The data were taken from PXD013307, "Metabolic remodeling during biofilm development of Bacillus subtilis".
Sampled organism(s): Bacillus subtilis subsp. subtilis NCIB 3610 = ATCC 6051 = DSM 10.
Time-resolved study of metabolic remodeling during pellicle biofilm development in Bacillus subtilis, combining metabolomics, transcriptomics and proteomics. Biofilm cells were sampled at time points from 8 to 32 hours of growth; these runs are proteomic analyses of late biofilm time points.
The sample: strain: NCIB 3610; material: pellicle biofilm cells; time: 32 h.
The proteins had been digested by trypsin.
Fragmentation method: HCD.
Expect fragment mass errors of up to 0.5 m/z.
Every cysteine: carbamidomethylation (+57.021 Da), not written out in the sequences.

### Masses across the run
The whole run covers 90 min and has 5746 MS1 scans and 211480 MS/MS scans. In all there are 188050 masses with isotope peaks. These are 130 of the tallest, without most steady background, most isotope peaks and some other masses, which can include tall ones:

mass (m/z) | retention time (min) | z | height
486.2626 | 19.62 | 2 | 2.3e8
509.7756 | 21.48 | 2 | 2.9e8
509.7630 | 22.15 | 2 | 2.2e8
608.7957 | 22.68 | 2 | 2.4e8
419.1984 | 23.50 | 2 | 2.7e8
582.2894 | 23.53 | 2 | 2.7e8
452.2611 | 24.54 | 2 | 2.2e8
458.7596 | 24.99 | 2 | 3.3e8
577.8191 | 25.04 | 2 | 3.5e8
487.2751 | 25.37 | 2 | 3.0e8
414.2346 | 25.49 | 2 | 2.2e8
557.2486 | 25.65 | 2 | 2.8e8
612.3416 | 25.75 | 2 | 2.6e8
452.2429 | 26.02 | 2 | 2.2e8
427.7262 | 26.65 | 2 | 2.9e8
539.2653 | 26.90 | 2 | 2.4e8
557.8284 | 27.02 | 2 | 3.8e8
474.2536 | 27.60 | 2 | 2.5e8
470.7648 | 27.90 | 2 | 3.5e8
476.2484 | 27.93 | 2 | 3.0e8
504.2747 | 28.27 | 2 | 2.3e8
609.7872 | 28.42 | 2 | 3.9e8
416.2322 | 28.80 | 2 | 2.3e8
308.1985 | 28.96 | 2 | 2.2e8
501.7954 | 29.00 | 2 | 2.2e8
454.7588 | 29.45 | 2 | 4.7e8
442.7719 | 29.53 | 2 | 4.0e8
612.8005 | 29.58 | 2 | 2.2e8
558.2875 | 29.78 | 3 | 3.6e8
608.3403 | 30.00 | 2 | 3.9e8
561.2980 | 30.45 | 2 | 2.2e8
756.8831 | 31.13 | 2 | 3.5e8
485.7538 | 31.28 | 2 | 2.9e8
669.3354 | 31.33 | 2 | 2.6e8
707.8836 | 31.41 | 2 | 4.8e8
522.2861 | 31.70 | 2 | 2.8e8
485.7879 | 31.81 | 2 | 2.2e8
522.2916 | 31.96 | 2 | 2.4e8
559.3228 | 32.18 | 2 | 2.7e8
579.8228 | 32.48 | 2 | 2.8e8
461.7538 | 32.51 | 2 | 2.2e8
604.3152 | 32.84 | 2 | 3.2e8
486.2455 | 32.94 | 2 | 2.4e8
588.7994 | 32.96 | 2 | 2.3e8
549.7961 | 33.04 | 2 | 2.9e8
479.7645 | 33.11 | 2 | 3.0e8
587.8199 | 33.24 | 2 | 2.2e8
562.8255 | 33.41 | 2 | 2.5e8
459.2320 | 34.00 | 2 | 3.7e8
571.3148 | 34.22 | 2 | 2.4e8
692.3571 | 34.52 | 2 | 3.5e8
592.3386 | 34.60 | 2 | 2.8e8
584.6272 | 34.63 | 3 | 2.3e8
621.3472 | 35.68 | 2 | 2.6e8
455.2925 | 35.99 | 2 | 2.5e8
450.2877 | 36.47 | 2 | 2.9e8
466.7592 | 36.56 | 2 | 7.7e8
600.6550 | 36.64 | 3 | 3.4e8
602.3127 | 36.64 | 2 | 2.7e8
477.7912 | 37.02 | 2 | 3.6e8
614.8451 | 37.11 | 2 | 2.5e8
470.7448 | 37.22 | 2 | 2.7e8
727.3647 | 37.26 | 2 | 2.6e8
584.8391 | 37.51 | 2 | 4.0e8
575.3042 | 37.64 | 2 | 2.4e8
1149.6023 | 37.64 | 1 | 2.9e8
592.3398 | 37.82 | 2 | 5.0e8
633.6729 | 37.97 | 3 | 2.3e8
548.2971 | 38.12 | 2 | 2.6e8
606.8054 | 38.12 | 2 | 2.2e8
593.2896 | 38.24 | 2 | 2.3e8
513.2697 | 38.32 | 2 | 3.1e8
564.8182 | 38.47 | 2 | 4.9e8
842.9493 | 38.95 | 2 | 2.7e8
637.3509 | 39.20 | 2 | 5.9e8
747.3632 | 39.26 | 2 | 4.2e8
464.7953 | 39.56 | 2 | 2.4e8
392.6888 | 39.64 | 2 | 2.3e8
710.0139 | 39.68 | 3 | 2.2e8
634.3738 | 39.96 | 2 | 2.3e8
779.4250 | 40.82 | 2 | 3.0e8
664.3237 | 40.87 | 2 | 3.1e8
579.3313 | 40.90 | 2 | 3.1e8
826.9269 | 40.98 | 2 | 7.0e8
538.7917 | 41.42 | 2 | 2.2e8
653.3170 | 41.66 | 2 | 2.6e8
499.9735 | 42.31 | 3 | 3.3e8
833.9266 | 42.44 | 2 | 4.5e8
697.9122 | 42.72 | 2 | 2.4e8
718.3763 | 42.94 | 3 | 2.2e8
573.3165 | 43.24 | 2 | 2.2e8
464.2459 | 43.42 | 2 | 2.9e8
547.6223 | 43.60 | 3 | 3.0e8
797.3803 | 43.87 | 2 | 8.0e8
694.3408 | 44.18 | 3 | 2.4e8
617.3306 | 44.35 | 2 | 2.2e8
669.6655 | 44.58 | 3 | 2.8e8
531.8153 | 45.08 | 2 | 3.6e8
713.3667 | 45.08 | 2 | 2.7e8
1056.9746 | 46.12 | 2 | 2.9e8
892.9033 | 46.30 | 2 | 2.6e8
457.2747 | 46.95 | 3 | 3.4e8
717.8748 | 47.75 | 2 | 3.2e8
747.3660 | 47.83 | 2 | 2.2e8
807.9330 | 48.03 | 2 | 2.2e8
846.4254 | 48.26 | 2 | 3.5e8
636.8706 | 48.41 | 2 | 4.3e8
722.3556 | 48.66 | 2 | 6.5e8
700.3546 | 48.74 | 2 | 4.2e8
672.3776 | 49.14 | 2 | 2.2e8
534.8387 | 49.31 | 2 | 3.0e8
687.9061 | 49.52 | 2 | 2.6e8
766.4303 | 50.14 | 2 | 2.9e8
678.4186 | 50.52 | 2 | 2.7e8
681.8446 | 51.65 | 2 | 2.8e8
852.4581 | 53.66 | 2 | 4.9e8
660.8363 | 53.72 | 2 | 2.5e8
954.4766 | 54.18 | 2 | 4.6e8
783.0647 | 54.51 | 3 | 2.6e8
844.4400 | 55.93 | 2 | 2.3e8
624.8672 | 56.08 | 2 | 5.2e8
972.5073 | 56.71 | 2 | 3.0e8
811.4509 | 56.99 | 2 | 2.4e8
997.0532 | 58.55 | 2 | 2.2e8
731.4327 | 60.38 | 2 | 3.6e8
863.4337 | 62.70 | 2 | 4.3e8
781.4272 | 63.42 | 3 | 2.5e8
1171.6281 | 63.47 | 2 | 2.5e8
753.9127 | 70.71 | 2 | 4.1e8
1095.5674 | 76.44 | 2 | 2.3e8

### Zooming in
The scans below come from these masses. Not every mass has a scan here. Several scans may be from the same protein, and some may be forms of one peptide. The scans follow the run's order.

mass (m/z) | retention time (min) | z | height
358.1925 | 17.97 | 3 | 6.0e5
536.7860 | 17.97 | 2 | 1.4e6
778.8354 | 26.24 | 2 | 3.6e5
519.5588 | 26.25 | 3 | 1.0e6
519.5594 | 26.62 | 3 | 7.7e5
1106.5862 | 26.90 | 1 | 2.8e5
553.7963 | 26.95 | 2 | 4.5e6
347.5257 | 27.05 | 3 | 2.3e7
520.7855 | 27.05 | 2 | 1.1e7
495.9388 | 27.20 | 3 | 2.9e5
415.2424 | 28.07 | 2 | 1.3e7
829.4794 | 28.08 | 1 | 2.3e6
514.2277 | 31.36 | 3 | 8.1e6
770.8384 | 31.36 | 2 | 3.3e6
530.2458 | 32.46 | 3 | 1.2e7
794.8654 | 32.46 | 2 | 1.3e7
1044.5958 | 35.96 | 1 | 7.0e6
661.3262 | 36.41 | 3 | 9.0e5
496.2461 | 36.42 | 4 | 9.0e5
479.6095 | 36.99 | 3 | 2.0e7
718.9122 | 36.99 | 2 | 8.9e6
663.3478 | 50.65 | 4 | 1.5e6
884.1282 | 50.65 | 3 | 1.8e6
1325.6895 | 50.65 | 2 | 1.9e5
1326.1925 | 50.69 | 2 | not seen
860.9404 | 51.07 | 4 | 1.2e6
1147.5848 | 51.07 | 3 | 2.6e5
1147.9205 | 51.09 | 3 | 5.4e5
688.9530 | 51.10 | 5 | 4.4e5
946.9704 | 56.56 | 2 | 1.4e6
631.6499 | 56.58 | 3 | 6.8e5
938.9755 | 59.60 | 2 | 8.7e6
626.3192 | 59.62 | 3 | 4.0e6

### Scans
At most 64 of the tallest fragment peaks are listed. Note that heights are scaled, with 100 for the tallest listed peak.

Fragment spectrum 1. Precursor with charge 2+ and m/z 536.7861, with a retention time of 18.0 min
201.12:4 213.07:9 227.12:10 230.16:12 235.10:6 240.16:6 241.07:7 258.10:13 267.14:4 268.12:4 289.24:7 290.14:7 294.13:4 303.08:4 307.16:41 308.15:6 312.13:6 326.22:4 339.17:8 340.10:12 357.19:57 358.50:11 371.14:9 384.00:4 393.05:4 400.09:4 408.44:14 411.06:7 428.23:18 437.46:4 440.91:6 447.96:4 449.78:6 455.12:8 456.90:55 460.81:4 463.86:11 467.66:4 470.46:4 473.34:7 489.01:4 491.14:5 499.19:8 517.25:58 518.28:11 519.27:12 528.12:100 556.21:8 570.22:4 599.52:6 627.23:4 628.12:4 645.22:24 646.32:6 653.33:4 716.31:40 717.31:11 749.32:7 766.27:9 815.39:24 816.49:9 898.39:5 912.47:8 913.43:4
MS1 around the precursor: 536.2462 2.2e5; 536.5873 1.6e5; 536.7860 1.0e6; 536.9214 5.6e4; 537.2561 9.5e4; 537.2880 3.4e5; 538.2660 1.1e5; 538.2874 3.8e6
Sequence: CPVAKPICK, 99%
Protein: Oligopeptide transport ATP-binding protein AppF (appF, P42065)
Explained peaks:
230.16 → a2
240.16 → b2-H2O
258.10 → b2
290.14 → y2-NH3
307.16 → y2
339.17 → b3-H2O
357.19 → b3
408.44 → y7^2
428.23 → b4
456.90 → y8^2
463.86 → b8^2
517.25 → y4
518.28 → y4 13C
528.12 → prec-H2O^2
556.21 → b5
645.22 → y5
646.32 → y5 13C
653.33 → b6
716.31 → y6
717.31 → y6 13C
749.32 → b7-NH3
766.27 → b7
815.39 → y7
816.49 → y7 13C
912.47 → y8
913.43 → y8 13C

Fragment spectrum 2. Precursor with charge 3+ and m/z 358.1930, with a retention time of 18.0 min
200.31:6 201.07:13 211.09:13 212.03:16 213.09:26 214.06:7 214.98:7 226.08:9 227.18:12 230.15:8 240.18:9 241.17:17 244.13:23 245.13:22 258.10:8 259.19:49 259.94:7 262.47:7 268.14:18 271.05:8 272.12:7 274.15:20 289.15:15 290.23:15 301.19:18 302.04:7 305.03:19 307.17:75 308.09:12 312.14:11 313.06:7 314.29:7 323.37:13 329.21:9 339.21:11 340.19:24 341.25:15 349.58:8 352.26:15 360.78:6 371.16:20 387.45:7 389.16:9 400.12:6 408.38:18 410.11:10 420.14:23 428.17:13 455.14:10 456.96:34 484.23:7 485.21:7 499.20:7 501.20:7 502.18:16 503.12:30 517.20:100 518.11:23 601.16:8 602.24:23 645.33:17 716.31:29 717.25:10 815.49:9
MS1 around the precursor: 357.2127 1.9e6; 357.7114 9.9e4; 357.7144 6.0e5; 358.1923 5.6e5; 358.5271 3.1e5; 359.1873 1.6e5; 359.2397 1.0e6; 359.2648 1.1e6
The same neutral mass as scan 1, at another charge and at about the same time. The peaks in common include that scan's b4, y2, y4, y5, y6, y7, y7^2 and y8^2.
Sequence: CPVAKPICK, 99%
Protein: Oligopeptide transport ATP-binding protein AppF (appF, P42065)
Explained peaks:
258.10 → b2
259.19 → y4^2
307.17 → y2
323.37 → y5^2
352.26 → prec-H2O^3
408.38 → y7^2
410.11 → b4-H2O
420.14 → y3
428.17 → b4
456.96 → y8^2
517.20 → y4
518.11 → y4 13C
645.33 → y5
716.31 → y6
717.25 → y6 13C
815.49 → y7

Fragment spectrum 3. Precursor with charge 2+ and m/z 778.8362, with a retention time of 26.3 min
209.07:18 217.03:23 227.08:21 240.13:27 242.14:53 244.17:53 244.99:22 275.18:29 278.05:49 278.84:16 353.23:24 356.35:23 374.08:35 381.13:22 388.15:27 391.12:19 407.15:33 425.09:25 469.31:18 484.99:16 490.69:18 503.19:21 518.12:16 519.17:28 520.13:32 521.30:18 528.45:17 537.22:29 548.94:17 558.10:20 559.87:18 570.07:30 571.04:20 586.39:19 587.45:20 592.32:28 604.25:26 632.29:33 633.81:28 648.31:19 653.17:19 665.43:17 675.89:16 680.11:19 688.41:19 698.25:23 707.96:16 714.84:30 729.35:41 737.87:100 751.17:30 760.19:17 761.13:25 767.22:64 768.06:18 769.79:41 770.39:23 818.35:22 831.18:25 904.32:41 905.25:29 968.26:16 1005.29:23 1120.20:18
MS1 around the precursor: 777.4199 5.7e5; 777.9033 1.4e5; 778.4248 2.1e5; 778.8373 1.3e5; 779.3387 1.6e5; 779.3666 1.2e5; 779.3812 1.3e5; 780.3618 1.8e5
Sequence: EPFNTHNM[+15.9949]YTMR, 85%; or EPFNTHNMYTM[+15.9949]R, 15%
Protein: Oligopeptide transport ATP-binding protein AppF (appF, P42065)
Explained peaks for the leading candidate:
209.07 → b2-H2O
227.08 → b2
374.08 → b3
407.15 → y3
570.07 → y4
592.32 → y9^2
769.79 → prec-H2O^2
831.18 → y6
968.26 → y7

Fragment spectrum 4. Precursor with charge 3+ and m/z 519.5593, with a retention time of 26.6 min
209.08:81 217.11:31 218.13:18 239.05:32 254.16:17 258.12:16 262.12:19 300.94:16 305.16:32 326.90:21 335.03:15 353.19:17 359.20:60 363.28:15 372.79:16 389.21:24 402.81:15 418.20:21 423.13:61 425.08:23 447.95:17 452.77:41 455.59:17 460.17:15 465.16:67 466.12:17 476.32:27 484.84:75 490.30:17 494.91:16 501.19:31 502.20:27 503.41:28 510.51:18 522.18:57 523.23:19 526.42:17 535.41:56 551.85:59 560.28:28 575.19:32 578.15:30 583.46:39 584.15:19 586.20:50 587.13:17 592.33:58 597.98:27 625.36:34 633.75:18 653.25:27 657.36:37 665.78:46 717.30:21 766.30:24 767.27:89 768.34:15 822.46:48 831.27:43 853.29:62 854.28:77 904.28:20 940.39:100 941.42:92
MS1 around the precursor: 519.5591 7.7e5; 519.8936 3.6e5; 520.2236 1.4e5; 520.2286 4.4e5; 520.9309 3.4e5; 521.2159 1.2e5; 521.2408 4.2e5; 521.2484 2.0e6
Sequence: EPFNTHNMYTM[+15.9949]R, 99%
Protein: Oligopeptide transport ATP-binding protein AppF (appF, P42065)
Explained peaks:
423.13 → y3
460.17 → a4
484.84 → y7^2
535.41 → y8^2
586.20 → y4
587.13 → y4 13C
592.33 → y9^2
665.78 → y10^2
717.30 → y5
831.27 → y6

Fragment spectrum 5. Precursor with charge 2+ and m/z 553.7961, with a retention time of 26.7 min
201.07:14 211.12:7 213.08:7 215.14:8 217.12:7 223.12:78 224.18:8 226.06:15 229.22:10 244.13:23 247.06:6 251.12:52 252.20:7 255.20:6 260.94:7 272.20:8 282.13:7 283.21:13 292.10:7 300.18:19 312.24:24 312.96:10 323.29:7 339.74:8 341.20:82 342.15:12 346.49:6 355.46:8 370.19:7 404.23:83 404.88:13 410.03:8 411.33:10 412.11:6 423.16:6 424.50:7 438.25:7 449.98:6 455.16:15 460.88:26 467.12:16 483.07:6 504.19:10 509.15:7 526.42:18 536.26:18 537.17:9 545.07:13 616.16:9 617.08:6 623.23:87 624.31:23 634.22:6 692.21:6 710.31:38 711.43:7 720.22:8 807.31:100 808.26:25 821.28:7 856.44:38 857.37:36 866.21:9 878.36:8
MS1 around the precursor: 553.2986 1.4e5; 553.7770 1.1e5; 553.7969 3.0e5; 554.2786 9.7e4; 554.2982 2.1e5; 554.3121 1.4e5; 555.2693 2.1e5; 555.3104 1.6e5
Sequence: GELPSPANPPK, 99%
Protein: Oligopeptide transport ATP-binding protein AppF (appF, P42065)
Explained peaks:
226.06 → y2-H2O
244.13 → y2
272.20 → a3
282.13 → b3-H2O
300.18 → b3
312.24 → y6^2
323.29 → y3-H2O
341.20 → y3
404.23 → y8^2
438.25 → y4-NH3
455.16 → y4
460.88 → y9^2
509.15 → y5-NH3
526.42 → y5
545.07 → prec-H2O^2
623.23 → y6
624.31 → y6 13C
634.22 → b7-H2O
692.21 → y7-H2O
710.31 → y7
711.43 → y7 13C
807.31 → y8
808.26 → y8 13C

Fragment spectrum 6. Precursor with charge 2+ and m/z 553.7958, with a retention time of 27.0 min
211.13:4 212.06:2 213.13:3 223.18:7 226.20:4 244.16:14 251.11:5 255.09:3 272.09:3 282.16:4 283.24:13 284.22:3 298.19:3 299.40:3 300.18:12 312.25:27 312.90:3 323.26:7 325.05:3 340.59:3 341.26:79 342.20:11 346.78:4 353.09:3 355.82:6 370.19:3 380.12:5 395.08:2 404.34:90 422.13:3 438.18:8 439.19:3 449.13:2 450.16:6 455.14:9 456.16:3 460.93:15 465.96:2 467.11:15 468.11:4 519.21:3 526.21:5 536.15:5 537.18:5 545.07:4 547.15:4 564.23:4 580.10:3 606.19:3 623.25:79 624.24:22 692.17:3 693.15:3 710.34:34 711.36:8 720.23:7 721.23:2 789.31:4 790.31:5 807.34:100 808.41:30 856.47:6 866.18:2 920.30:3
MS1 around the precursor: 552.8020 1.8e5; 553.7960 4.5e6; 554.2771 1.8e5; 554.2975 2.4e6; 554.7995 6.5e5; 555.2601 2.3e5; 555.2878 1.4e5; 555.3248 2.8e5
The same precursor as scan 5 and at about the same time. Recurring here: that scan's y4, y5, y6, y6^2, y7, y8, y8^2 and y9^2.
Sequence: GELPSPANPPK, 99%
Protein: Oligopeptide transport ATP-binding protein AppF (appF, P42065)
Explained peaks:
226.20 → y2-H2O
244.16 → y2
272.09 → a3
282.16 → b3-H2O
300.18 → b3
312.25 → y6^2
341.26 → y3
404.34 → y8^2
438.18 → y4-NH3
439.19 → y4-NH3 13C
455.14 → y4
460.93 → y9^2
467.11 → b5-NH3
468.11 → b5-NH3 13C
526.21 → y5
623.25 → y6
624.24 → y6 13C
710.34 → y7
711.36 → y7 13C
789.31 → y8-H2O
790.31 → y8-NH3
807.34 → y8
808.41 → y8 13C

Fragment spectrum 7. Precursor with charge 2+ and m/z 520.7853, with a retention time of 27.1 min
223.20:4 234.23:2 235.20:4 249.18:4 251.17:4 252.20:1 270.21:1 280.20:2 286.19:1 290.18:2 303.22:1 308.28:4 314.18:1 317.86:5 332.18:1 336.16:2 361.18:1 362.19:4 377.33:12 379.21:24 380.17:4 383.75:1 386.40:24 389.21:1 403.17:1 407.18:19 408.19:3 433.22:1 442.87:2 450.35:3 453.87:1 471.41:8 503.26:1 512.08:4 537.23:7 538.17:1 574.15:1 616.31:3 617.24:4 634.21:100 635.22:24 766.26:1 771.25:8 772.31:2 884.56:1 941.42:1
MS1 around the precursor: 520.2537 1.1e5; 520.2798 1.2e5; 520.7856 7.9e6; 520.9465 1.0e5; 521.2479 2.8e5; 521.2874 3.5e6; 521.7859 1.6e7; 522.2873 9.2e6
Sequence: VGLHPSFAGR, 99%
Protein: Oligopeptide transport ATP-binding protein AppF (appF, P42065)
Explained peaks:
317.86 → y6^2
377.33 → y7-H2O^2
379.21 → a4
386.40 → y7^2
407.18 → b4
408.19 → b4 13C
450.35 → y4
471.41 → y9^2
537.23 → y5
538.17 → y5 13C
616.31 → y6-H2O
617.24 → y6-NH3
634.21 → y6
635.22 → y6 13C
771.25 → y7
772.31 → y7 13C

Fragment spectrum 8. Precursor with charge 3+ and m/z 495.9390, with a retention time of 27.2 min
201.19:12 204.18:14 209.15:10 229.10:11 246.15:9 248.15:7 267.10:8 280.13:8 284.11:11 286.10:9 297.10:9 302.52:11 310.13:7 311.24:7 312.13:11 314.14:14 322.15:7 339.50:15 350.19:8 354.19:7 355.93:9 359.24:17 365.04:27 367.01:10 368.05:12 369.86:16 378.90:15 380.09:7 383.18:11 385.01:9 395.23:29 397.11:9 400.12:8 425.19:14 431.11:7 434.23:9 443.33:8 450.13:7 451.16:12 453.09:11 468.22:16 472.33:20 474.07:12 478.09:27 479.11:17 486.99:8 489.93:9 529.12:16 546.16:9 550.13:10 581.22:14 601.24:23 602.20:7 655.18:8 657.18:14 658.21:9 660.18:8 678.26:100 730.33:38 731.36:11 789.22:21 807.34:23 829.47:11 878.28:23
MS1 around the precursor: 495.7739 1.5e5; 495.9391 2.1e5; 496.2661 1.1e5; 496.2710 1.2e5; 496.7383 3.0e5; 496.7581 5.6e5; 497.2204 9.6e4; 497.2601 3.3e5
Sequence: ERNEKVEELLAR, 99%
Protein: Oligopeptide transport ATP-binding protein AppF (appF, P42065)
Explained peaks:
246.15 → y2
286.10 → b2
359.24 → y3
378.90 → b6^2
400.12 → b3
443.33 → b7^2
472.33 → y4
529.12 → b4
601.24 → y5
602.20 → y5 13C
657.18 → b5
730.33 → y6
731.36 → y6 13C
829.47 → y7

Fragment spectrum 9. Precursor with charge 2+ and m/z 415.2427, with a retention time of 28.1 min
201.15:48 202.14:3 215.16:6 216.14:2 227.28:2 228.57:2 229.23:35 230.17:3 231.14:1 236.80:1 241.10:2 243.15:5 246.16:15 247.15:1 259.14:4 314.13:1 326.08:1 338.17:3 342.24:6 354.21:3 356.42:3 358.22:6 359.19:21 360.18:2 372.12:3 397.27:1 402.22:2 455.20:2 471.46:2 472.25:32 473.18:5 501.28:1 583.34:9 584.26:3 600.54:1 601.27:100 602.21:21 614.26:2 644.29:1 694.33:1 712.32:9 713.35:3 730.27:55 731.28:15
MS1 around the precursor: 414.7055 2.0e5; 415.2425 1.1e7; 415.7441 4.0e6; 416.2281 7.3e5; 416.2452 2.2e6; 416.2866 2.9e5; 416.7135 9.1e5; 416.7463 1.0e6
Compared with scan 8, the neutral mass is about 656.32 Da lighter. Recurring here: scan 8's y2, y3, y4, y5 and y6.
Sequence: VEELLAR, 99%
Protein: Oligopeptide transport ATP-binding protein AppF (appF, P42065)
Explained peaks:
201.15 → a2
229.23 → b2
246.16 → y2
342.24 → y3-NH3
358.22 → b3
359.19 → y3
360.18 → y3 13C
472.25 → y4
473.18 → y4 13C
583.34 → y5-H2O
601.27 → y5
602.21 → y5 13C
712.32 → y6-H2O
730.27 → y6
731.28 → y6 13C

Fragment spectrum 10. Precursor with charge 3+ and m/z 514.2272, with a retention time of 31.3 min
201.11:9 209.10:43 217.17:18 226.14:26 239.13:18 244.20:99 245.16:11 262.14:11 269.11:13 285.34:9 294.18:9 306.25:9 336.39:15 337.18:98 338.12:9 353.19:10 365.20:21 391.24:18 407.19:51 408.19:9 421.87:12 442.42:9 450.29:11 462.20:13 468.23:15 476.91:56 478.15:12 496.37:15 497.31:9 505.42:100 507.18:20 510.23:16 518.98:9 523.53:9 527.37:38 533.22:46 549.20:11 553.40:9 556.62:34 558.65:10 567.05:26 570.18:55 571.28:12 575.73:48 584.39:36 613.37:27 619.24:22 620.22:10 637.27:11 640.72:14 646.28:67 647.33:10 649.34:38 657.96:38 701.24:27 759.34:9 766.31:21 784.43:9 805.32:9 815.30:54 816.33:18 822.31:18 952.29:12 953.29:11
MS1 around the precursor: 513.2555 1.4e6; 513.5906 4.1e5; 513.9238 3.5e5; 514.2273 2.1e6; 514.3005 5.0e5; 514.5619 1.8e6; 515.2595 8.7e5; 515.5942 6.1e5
Against scan 4, this peptide measures about 16.00 Da lighter. Moved by the same mass, divided by the ion's charge: that scan's y3 to 407.19, y4 to 570.18, y5 to 701.24, y6 to 815.30, y7^2 to 476.91.
Sequence: EPFNTHNMYTMR, 99%
Protein: Oligopeptide transport ATP-binding protein AppF (appF, P42065)
Explained peaks:
209.10 → b2-H2O
306.25 → y2
407.19 → y3
476.91 → y7^2
527.37 → y8^2
570.18 → y4
571.28 → y4 13C
584.39 → y9^2
657.96 → y10^2
701.24 → y5
815.30 → y6
816.33 → y6 13C
952.29 → y7

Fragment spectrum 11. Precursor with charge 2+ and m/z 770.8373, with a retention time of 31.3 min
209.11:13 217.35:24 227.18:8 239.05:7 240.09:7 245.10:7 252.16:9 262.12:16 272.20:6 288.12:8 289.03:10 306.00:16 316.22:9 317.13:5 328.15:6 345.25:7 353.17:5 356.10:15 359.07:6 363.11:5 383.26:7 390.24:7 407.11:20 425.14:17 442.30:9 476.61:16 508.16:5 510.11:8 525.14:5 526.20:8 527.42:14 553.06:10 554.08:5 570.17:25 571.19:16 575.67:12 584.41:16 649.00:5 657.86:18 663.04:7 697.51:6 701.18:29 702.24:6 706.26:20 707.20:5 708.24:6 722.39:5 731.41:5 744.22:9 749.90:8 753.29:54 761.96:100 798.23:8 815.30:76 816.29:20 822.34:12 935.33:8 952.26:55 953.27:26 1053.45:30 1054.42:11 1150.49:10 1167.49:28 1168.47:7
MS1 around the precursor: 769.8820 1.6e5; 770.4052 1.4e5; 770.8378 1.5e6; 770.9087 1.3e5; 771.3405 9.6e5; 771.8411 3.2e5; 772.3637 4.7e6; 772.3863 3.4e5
The same neutral mass as scan 10, at another charge and at about the same time. The peaks in common include that scan's y4, y5, y6, y7, y7^2, y8^2, y9^2 and y10^2.
Sequence: EPFNTHNMYTMR, 99%
Protein: Oligopeptide transport ATP-binding protein AppF (appF, P42065)
Explained peaks:
209.11 → b2-H2O
227.18 → b2
288.12 → y2-H2O
289.03 → y2-NH3
306.00 → y2
356.10 → b3-H2O
390.24 → y3-NH3
407.11 → y3
476.61 → y7^2
527.42 → y8^2
553.06 → y4-NH3
570.17 → y4
584.41 → y9^2
657.86 → y10^2
701.18 → y5
702.24 → y5 13C
706.26 → y11^2
708.24 → b6-H2O
761.96 → prec-H2O^2
798.23 → y6-NH3
815.30 → y6
816.29 → y6 13C
822.34 → b7-H2O
935.33 → y7-NH3
952.26 → y7
1053.45 → y8
1054.42 → y8 13C
1150.49 → y9-NH3
1167.49 → y9
1168.47 → y9 13C

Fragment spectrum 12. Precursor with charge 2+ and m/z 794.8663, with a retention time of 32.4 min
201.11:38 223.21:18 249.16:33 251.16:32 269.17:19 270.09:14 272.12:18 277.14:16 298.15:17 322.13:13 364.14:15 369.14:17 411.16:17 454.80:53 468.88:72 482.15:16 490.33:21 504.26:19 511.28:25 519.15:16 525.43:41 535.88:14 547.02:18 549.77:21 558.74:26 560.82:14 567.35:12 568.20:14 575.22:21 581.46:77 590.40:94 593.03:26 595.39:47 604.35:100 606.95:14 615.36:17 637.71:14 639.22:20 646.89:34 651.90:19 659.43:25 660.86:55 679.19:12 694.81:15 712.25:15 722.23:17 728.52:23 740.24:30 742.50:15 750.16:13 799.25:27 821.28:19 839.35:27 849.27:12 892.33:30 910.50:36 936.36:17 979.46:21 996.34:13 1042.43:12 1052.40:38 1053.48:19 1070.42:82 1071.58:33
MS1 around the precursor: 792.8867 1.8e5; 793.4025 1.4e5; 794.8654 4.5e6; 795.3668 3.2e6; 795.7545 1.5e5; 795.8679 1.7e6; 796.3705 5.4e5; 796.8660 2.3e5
Sequence: EAAPSHFVACHLYS, 99%
Protein: Oligopeptide transport ATP-binding protein AppF (appF, P42065)
Explained peaks:
201.11 → b2
269.17 → y2
272.12 → b3
364.14 → y3-H2O
369.14 → b4
519.15 → y4
567.35 → y9^2
575.22 → b6-H2O
593.03 → b6
604.35 → b11^2
659.43 → y11^2
660.86 → b12^2
679.19 → y5
694.81 → y12^2
722.23 → b7-H2O
740.24 → b7
750.16 → y6
821.28 → b8-H2O
839.35 → b8
849.27 → y7
892.33 → b9-H2O
910.50 → b9
996.34 → y8
1052.40 → b10-H2O
1053.48 → b10-H2O 13C
1070.42 → b10
1071.58 → b10 13C

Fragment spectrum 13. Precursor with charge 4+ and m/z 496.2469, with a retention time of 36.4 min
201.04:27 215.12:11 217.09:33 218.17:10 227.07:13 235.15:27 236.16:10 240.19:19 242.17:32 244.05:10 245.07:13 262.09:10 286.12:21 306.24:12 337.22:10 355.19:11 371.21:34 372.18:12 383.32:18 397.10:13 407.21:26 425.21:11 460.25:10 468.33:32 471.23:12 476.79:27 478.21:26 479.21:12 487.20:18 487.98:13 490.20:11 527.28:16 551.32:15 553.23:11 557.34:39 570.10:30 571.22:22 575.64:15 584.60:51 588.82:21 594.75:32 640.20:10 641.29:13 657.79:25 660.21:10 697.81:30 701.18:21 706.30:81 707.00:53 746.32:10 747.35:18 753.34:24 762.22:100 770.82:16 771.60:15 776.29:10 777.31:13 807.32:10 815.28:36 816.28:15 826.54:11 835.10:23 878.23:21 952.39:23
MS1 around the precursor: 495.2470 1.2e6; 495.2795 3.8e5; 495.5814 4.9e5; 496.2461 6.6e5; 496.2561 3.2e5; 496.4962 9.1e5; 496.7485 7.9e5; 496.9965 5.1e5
Against scan 11, this peptide measures about 441.30 Da heavier. The peaks in common include that scan's y4, y5, y6, y7, y7^2, y8^2, y10^2 and y11^2.
Sequence: SIIKEPFNTHNMYTMR, 99%
Protein: Oligopeptide transport ATP-binding protein AppF (appF, P42065)
Explained peaks:
201.04 → b2
286.12 → a3 or b5^2
306.24 → y2
407.21 → y3
425.21 → b4-NH3
476.79 → y7^2
527.28 → y8^2
553.23 → b5-H2O or y4-NH3
557.34 → y13^3
570.10 → y4
584.60 → b10^2 or y9^2
594.75 → y14^3
641.29 → b11^2
657.79 → y10^2
701.18 → y5
706.30 → y11^2
707.00 → b12^2
770.82 → y12^2
815.28 → y6
816.28 → y6 13C
835.10 → y13^2
952.39 → y7

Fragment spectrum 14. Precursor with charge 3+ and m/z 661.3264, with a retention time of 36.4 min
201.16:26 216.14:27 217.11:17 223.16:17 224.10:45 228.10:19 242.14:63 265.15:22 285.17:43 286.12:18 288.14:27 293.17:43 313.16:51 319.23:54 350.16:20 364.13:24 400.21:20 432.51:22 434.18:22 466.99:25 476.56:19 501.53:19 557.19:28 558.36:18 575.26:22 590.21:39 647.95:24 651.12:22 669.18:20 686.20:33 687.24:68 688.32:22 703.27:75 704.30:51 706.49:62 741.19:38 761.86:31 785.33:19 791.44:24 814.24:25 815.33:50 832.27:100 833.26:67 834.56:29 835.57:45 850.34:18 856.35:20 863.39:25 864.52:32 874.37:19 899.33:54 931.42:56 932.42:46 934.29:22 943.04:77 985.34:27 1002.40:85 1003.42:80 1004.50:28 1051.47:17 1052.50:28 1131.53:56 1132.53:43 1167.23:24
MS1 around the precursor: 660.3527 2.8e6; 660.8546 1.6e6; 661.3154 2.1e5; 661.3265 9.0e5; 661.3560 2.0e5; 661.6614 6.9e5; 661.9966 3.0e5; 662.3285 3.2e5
The same neutral mass as scan 13, in a different charge state and at about the same time. Recurring here: that scan's b2, y6, y11^2 and y13^3.
Sequence: SIIKEPFNTHNMYTMR, 90%
Protein: Oligopeptide transport ATP-binding protein AppF (appF, P42065)
Explained peaks:
201.16 → b2
288.14 → y2-H2O
557.19 → y13^3
575.26 → b10-H2O^2 or y9-H2O^2
706.49 → y11^2
815.33 → y6

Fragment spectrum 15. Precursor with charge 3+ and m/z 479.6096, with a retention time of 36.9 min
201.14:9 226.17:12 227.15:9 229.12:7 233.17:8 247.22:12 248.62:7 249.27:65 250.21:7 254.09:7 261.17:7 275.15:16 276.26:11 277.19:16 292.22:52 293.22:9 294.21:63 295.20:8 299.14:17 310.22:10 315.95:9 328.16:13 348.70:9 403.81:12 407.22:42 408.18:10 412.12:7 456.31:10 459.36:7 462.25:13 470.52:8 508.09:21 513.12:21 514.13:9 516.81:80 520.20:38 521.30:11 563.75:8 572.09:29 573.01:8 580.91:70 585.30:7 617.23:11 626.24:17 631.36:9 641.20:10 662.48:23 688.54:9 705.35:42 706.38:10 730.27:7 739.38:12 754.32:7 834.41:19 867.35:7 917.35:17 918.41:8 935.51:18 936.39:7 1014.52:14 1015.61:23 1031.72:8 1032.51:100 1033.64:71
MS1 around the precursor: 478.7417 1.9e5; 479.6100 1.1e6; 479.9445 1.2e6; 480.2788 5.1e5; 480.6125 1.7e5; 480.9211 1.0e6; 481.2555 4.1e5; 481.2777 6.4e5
Sequence: LYKPTEGQILFK, 99%
Protein: Oligopeptide transport ATP-binding protein AppF (appF, P42065)
Explained peaks:
261.17 → y4^2
277.19 → b2
294.21 → y2
407.22 → y3
408.18 → y3 13C
516.81 → y9^2
520.20 → y4
521.30 → y4 13C
580.91 → y10^2
585.30 → b5-H2O
631.36 → y5-NH3
662.48 → y11^2
705.35 → y6
706.38 → y6 13C
834.41 → y7
917.35 → b8
935.51 → y8
936.39 → y8 13C
1014.52 → y9-H2O
1032.51 → y9
1033.64 → y9 13C

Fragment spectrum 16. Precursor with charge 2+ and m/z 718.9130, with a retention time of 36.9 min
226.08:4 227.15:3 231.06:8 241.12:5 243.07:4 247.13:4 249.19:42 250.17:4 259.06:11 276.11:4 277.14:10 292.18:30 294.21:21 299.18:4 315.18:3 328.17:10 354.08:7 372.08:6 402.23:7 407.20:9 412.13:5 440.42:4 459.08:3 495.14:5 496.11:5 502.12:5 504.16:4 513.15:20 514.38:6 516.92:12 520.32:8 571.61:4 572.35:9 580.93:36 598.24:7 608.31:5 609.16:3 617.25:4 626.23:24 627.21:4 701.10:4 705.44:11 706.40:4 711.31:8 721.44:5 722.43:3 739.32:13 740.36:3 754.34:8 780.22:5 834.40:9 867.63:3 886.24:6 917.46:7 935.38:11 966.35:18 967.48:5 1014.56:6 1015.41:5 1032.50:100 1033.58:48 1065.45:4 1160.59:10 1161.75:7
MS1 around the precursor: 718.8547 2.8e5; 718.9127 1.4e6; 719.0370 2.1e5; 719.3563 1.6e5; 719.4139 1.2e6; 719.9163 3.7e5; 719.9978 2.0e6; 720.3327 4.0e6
Same neutral mass as scan 15, at another charge and at about the same time. Recurring here: scan 15's y3, y4, y6, y7, y8, y9, y9^2 and y10^2.
Sequence: LYKPTEGQILFK, 99%
Protein: Oligopeptide transport ATP-binding protein AppF (appF, P42065)
Explained peaks:
249.19 → a2
259.06 → b2-H2O
276.11 → y2-H2O
277.14 → b2
294.21 → y2
407.20 → y3
516.92 → y9^2
520.32 → y4
580.93 → y10^2
705.44 → y6
706.40 → y6 13C
834.40 → y7
935.38 → y8
1014.56 → y9-H2O
1032.50 → y9
1033.58 → y9 13C
1160.59 → y10
1161.75 → y10 13C

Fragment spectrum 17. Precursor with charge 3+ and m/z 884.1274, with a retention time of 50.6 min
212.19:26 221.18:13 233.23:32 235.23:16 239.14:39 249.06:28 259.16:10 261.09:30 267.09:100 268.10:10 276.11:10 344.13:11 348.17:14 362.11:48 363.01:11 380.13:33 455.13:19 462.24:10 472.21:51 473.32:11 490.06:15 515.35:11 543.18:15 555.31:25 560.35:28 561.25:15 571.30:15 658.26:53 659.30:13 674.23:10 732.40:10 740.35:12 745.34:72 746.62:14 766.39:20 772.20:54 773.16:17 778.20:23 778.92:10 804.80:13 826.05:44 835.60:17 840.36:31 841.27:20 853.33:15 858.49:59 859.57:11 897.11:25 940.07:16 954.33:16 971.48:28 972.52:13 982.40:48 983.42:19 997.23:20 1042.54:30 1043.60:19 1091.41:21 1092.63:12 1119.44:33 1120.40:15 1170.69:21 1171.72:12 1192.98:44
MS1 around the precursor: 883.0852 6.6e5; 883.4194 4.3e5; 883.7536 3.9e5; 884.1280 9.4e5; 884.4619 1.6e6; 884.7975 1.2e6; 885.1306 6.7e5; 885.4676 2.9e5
Sequence: HELYDNPLHPYTQALLSSVPVTR, 99%
Protein: Oligopeptide transport ATP-binding protein AppF (appF, P42065)
Explained peaks:
239.14 → a2
249.06 → b2-H2O
267.09 → b2
276.11 → y2
362.11 → b3-H2O
363.01 → b3-H2O 13C
380.13 → b3
472.21 → y4
473.32 → y4 13C
543.18 → b4
560.35 → b9^2
571.30 → y5
658.26 → b5 or y6
745.34 → y7
766.39 → y14^2
772.20 → b6
773.16 → b6 13C
804.80 → b13^2
826.05 → b22^3 or y15-H2O^2
840.36 → b14^2
858.49 → y8
859.57 → y8 13C
897.11 → b15^2
940.07 → y17^2
971.48 → y9
972.52 → y9 13C
982.40 → b8
983.42 → b8 13C
997.23 → y18^2 or b17^2
1042.54 → y10
1043.60 → y10 13C
1091.41 → a9
1119.44 → b9
1120.40 → b9 13C
1170.69 → y11
1171.72 → y11 13C
1192.98 → y21^2

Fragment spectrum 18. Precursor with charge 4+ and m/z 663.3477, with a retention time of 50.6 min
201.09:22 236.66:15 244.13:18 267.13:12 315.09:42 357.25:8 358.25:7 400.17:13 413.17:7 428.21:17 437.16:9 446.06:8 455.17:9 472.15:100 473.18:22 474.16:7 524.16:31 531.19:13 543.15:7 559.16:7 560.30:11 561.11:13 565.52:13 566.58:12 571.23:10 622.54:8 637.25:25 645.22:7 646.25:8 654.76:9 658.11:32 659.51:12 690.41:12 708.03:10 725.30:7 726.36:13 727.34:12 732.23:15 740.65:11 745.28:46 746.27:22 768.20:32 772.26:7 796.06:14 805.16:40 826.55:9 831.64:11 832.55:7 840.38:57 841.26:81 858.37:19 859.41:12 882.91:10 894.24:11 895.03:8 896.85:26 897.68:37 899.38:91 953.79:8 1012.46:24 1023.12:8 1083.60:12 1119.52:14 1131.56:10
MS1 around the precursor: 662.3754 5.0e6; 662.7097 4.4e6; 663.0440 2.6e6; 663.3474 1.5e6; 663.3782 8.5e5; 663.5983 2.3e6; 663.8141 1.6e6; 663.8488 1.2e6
The same neutral mass as scan 17, at another charge and at about the same time. Shared peaks include that scan's b9^2, b13^2, b14^2, b15^2, y4, y5, y7 and y8.
Sequence: HELYDNPLHPYTQALLSSVPVTR, 99%
Protein: Oligopeptide transport ATP-binding protein AppF (appF, P42065)
Explained peaks:
236.66 → y4^2
267.13 → b2
455.17 → y4-NH3
472.15 → y4
473.18 → y4 13C
543.15 → b4
560.30 → b9^2
571.23 → y5
658.11 → b5
690.41 → b11^2
740.65 → b12^2
745.28 → y7
746.27 → y7 13C
772.26 → b6
805.16 → b13^2
840.38 → b14^2
858.37 → y8
859.41 → y8 13C
896.85 → b15^2
1119.52 → b9

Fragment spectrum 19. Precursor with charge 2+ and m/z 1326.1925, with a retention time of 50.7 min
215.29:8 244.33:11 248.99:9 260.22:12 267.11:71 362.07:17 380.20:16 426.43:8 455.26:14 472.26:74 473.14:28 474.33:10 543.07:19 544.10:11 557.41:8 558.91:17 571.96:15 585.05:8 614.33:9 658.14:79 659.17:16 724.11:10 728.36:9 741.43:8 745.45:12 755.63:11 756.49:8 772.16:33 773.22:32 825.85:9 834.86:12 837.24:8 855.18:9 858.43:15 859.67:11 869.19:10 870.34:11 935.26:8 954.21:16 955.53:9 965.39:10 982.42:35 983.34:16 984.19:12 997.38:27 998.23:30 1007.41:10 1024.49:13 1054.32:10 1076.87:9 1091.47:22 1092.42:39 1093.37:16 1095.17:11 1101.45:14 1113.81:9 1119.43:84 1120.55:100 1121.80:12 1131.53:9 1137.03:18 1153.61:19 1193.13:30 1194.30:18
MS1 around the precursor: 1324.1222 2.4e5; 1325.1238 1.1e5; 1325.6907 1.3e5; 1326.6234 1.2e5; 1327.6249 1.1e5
Sequence: HELYDNPLHPYTQALLSSVPVTR at M+1, 90%; or HELYDN[+0.9840]PLHPYTQALLSSVPVTR, 10%
Protein: Oligopeptide transport ATP-binding protein AppF (appF, P42065)
Explained peaks for the leading candidate:
248.99 → b2-H2O
267.11 → b2
362.07 → b3-H2O
380.20 → b3
455.26 → y4-NH3
472.26 → y4
473.14 → y4 13C
543.07 → b4
658.14 → b5 or y6
728.36 → y7-NH3
745.45 → y7
772.16 → b6
834.86 → y15^2
858.43 → y8
869.19 → b7
965.39 → b8-NH3
982.42 → b8
983.34 → b8 13C
1024.49 → y10-H2O
1091.47 → a9
1101.45 → b9-H2O
1119.43 → b9
1153.61 → y11-NH3
1193.13 → y21^2

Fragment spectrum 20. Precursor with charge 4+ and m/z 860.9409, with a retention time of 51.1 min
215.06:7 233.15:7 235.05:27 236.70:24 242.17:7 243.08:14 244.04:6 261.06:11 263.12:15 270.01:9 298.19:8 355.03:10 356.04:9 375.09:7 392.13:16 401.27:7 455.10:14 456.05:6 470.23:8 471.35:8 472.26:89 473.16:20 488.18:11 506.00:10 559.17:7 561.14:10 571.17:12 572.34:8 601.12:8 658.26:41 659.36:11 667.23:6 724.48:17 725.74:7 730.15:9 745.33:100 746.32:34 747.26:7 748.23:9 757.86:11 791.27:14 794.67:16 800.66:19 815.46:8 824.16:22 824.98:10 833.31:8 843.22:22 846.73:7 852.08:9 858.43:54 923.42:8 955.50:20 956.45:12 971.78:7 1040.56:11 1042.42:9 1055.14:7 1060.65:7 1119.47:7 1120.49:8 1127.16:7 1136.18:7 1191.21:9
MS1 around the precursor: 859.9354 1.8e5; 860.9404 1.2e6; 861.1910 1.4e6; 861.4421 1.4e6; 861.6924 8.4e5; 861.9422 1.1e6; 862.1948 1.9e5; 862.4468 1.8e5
Compared with scan 18, the neutral mass is about 790.37 Da heavier. The peaks in common include scan 18's y4, y4^2, y5, y7 and y8. Shifted by that mass, divided by the ion's charge: that scan's b9^2 to 955.50 (b16^2 here).
Sequence: MMELTGKHELYDNPLHPYTQALLSSVPVTR, 99%
Protein: Oligopeptide transport ATP-binding protein AppF (appF, P42065)
Explained peaks:
235.05 → a2
236.70 → y4^2
263.12 → b2
375.09 → y3
392.13 → b3
455.10 → y4-NH3
472.26 → y4
473.16 → y4 13C
571.17 → y5
658.26 → y6
659.36 → y6 13C
667.23 → b11^2
745.33 → y7
746.32 → y7 13C
757.86 → y20^3 or b19^3
791.27 → b7
800.66 → b20^3
824.16 → b21^3
858.43 → y8
955.50 → b16^2
1042.42 → y10
1191.21 → b20-H2O^2

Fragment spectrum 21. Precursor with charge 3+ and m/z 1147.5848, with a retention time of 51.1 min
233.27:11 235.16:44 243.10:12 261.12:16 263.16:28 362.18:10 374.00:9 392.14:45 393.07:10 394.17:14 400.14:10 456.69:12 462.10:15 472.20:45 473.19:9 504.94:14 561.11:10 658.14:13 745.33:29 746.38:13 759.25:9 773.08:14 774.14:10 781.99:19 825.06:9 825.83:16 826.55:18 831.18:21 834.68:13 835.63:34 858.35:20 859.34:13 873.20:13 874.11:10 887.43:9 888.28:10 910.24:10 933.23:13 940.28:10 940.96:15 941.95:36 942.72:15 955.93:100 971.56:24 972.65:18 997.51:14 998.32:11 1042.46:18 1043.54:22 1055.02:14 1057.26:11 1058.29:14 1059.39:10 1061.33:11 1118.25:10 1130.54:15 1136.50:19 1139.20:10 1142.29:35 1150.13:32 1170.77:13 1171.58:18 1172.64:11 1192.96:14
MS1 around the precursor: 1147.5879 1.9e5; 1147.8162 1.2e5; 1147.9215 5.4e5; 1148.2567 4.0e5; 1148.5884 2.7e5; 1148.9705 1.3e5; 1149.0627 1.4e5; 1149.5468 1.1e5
Same neutral mass as scan 20, in a different charge state and at about the same time. The peaks in common include scan 20's b2, b3, b16^2, y4, y6, y7, y8 and y10.
Sequence: MMELTGKHELYDNPLHPYTQALLSSVPVTR, 99%
Protein: Oligopeptide transport ATP-binding protein AppF (appF, P42065)
Explained peaks:
235.16 → a2
263.16 → b2
374.00 → b3-H2O
392.14 → b3
393.07 → b3 13C
472.20 → y4
473.19 → y4 13C
658.14 → y6
745.33 → y7
746.38 → y7 13C
781.99 → b13^2
858.35 → y8
859.34 → y8 13C
955.93 → b16^2
971.56 → y9
972.65 → y9 13C
997.51 → y18^2
1042.46 → y10
1057.26 → b9
1136.50 → y20^2 or b19^2
1170.77 → y11
1192.96 → y21^2

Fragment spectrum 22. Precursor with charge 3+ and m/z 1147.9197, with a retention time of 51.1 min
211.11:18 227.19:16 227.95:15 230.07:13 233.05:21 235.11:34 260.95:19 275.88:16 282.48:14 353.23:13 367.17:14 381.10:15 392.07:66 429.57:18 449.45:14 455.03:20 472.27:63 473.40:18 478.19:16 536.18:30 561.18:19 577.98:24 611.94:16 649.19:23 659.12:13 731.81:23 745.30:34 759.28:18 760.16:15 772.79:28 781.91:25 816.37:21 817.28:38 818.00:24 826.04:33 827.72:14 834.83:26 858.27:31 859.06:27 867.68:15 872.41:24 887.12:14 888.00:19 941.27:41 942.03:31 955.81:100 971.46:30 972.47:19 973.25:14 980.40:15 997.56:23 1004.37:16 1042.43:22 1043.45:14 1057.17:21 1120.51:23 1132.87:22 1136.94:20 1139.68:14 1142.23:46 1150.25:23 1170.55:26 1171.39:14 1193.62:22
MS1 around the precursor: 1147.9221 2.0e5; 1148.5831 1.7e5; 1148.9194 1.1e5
Sequence: MMELTGKHELYDNPLHPYTQALLSSVPVTR at M+1, 80%; or something else, 20%
Protein: Oligopeptide transport ATP-binding protein AppF (appF, P42065), if the peptide is right
Explained peaks:
235.11 → a2
392.07 → b3
472.27 → y4
473.40 → y4 13C
745.30 → y7
781.91 → b13^2
826.04 → y15-H2O^2
834.83 → y15^2
858.27 → y8
887.12 → b15^2
955.81 → b16^2
971.46 → y9
972.47 → y9 13C
1004.37 → b17^2
1042.43 → y10
1043.45 → y10 13C
1170.55 → y11
1171.39 → y11 13C

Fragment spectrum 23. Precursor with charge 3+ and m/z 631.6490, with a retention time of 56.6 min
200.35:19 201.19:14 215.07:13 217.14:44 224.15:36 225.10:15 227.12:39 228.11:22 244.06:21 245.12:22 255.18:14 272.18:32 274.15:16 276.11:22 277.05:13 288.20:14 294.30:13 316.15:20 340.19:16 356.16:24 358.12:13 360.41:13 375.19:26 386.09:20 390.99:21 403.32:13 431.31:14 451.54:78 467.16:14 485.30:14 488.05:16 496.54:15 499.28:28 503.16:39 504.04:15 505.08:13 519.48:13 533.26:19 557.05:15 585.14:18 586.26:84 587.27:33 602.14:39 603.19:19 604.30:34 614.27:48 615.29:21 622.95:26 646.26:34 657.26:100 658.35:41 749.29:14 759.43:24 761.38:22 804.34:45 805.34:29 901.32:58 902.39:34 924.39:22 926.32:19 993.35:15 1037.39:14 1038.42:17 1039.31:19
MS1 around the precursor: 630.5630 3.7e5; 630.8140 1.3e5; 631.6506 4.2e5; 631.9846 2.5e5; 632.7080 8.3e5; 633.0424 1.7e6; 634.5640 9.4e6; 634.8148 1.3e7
Sequence: NIQM[+15.9949]VFQDPFASLNPR, 99%
Protein: Oligopeptide transport ATP-binding protein AppF (appF, P42065)
Explained peaks:
272.18 → y2
356.16 → b3
386.09 → y3
451.54 → y8^2
499.28 → y4
503.16 → b4
504.04 → b4 13C
586.26 → y5
587.27 → y5 13C
602.14 → b5
603.19 → b5 13C
646.26 → y11^2
657.26 → y6
658.35 → y6 13C
749.29 → b6
804.34 → y7
805.34 → y7 13C
901.32 → y8
902.39 → y8 13C

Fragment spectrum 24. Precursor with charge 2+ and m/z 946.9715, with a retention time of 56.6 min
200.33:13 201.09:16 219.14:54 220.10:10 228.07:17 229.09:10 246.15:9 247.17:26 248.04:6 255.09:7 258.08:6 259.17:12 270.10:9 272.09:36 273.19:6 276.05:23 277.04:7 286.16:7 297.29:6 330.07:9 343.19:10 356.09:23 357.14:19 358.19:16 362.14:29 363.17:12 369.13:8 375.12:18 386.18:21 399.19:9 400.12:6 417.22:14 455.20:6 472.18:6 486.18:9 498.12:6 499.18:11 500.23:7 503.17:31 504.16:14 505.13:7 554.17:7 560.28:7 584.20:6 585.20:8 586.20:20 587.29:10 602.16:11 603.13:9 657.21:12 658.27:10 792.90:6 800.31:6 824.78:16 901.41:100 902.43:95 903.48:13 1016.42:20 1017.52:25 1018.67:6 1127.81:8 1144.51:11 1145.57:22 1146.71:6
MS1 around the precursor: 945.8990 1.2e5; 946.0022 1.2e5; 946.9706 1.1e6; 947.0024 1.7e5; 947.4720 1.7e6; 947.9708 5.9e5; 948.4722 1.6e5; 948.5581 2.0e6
Same neutral mass as scan 23, in a different charge state and at about the same time. The peaks in common include that scan's b4, b5, y2, y3, y4, y5, y6 and y8.
Sequence: NIQM[+15.9949]VFQDPFASLNPR, 99%
Protein: Oligopeptide transport ATP-binding protein AppF (appF, P42065)
Explained peaks:
228.07 → b2
255.09 → y2-NH3
272.09 → y2
356.09 → b3
369.13 → y3-NH3
386.18 → y3
486.18 → b4-NH3
499.18 → y4
503.17 → b4
504.16 → b4 13C
584.20 → b5-H2O
585.20 → b5-NH3
586.20 → y5
587.29 → y5 13C
602.16 → b5
657.21 → y6
901.41 → y8
1016.42 → y9
1144.51 → y10

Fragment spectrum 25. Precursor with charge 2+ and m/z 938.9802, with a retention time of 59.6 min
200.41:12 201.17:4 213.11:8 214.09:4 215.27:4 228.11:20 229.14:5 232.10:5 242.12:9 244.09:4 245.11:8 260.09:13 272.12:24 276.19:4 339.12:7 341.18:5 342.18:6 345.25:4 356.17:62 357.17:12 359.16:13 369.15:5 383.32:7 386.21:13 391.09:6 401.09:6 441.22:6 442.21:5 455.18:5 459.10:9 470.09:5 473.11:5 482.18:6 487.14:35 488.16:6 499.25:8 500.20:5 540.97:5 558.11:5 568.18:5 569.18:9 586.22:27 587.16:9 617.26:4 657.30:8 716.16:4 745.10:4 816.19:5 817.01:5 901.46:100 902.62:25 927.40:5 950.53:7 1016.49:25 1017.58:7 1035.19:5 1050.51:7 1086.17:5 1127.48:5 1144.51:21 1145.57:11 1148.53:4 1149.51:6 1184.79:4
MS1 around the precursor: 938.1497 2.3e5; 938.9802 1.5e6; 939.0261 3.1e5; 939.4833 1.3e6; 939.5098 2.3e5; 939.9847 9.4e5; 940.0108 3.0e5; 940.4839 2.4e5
Against scan 23, this peptide measures about 15.98 Da lighter. Shared peaks include that scan's b3, y2, y3, y4, y6 and y8. Moved by the same mass: scan 23's b4 to 487.14.
Sequence: NIQMVFQDPFASLNPR, 90%
Protein: Oligopeptide transport ATP-binding protein AppF (appF, P42065)
Explained peaks:
228.11 → b2
272.12 → y2
339.12 → b3-NH3
356.17 → b3
357.17 → b3 13C
369.15 → y3-NH3
386.21 → y3
459.10 → a4
470.09 → b4-NH3
482.18 → y4-NH3
487.14 → b4
488.16 → b4 13C
499.25 → y4
569.18 → b5-NH3 or y5-NH3
586.22 → b5 or y5
657.30 → y6
901.46 → y8
902.62 → y8 13C
1016.49 → y9
1017.58 → y9 13C
1127.48 → y10-NH3
1144.51 → y10
1145.57 → y10 13C

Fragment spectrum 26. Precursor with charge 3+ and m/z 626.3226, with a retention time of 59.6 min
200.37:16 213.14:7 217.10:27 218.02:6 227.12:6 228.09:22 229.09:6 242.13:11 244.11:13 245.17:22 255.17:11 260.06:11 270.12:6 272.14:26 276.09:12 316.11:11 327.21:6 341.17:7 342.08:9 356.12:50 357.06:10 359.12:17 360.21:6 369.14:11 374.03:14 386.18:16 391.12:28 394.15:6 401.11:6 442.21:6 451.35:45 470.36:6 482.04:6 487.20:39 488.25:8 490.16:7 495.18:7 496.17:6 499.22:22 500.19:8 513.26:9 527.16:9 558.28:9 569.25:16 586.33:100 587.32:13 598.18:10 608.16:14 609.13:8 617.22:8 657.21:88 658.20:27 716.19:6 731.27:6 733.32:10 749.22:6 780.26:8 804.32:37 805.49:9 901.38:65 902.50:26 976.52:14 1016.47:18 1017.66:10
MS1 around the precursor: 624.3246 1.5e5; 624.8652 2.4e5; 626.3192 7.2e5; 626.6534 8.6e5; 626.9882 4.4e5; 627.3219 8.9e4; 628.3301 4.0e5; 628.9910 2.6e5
The same neutral mass as scan 25, in a different charge state and at about the same time. Shared peaks include that scan's b3, b4, y2, y3, y4, y6, y8 and y9.
Sequence: NIQMVFQDPFASLNPR, 90%
Protein: Oligopeptide transport ATP-binding protein AppF (appF, P42065)
Explained peaks:
228.09 → b2
272.14 → y2
356.12 → b3
357.06 → b3 13C
369.14 → y3-NH3
386.18 → y3
442.21 → y8-H2O^2
451.35 → y8^2
487.20 → b4
488.25 → b4 13C
499.22 → y4
500.19 → y4 13C
558.28 → a5
569.25 → b5-NH3 or y5-NH3
586.33 → y5
587.32 → y5 13C
657.21 → y6
658.20 → y6 13C
733.32 → b6
804.32 → y7
805.49 → y7 13C
901.38 → y8
902.50 → y8 13C
976.52 → b8
1016.47 → y9
1017.66 → y9 13C

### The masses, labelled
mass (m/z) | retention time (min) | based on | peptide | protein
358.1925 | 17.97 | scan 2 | CPVAKPICK | appF
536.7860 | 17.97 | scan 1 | CPVAKPICK | appF
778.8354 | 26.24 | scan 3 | EPFNTHNM[+15.9949]YTMR (site uncertain) | appF
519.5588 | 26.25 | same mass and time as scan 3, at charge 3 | EPFNTHNM[+15.9949]YTMR (site uncertain) | appF
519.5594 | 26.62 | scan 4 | EPFNTHNMYTM[+15.9949]R | appF
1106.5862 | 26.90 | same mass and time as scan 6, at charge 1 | GELPSPANPPK | appF
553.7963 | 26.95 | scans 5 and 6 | GELPSPANPPK | appF
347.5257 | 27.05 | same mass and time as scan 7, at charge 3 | VGLHPSFAGR | appF
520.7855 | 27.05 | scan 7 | VGLHPSFAGR | appF
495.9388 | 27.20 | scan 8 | ERNEKVEELLAR | appF
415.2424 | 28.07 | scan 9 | VEELLAR | appF
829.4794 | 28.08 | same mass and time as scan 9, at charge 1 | VEELLAR | appF
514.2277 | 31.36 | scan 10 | EPFNTHNMYTMR | appF
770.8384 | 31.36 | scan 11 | EPFNTHNMYTMR | appF
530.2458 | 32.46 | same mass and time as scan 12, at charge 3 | EAAPSHFVACHLYS | appF
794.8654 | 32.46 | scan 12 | EAAPSHFVACHLYS | appF
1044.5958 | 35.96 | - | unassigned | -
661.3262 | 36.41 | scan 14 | SIIKEPFNTHNMYTMR | appF
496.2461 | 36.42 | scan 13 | SIIKEPFNTHNMYTMR | appF
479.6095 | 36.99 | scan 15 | LYKPTEGQILFK | appF
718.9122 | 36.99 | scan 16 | LYKPTEGQILFK | appF
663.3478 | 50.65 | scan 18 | HELYDNPLHPYTQALLSSVPVTR | appF
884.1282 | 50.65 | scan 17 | HELYDNPLHPYTQALLSSVPVTR | appF
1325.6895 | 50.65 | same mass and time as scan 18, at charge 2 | HELYDNPLHPYTQALLSSVPVTR | appF
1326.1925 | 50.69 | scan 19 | HELYDNPLHPYTQALLSSVPVTR at M+1 | appF
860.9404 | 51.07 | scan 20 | MMELTGKHELYDNPLHPYTQALLSSVPVTR | appF
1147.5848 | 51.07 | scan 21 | MMELTGKHELYDNPLHPYTQALLSSVPVTR | appF
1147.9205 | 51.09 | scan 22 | MMELTGKHELYDNPLHPYTQALLSSVPVTR at M+1 (uncertain) | appF, if the peptide is right
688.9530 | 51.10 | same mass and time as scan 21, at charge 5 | MMELTGKHELYDNPLHPYTQALLSSVPVTR | appF
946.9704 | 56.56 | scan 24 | NIQM[+15.9949]VFQDPFASLNPR | appF
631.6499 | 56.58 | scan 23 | NIQM[+15.9949]VFQDPFASLNPR | appF
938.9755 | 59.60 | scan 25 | NIQMVFQDPFASLNPR | appF
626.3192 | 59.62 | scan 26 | NIQMVFQDPFASLNPR | appF

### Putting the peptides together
- Scans 1, 2, 3, 4, 5, 6, 7, 8, 9, 10, 11, 12, 13, 14, 15, 16, 17, 18, 19, 20, 21, 23, 24, 25 and 26: 12 peptides of Oligopeptide transport ATP-binding protein AppF (appF, P42065). These scans cover residues 69-80, 99-114, 119-156, 239-268, 282-292, 300-308 and 316-329 of its 329 residues. Scan 22 may belong here too.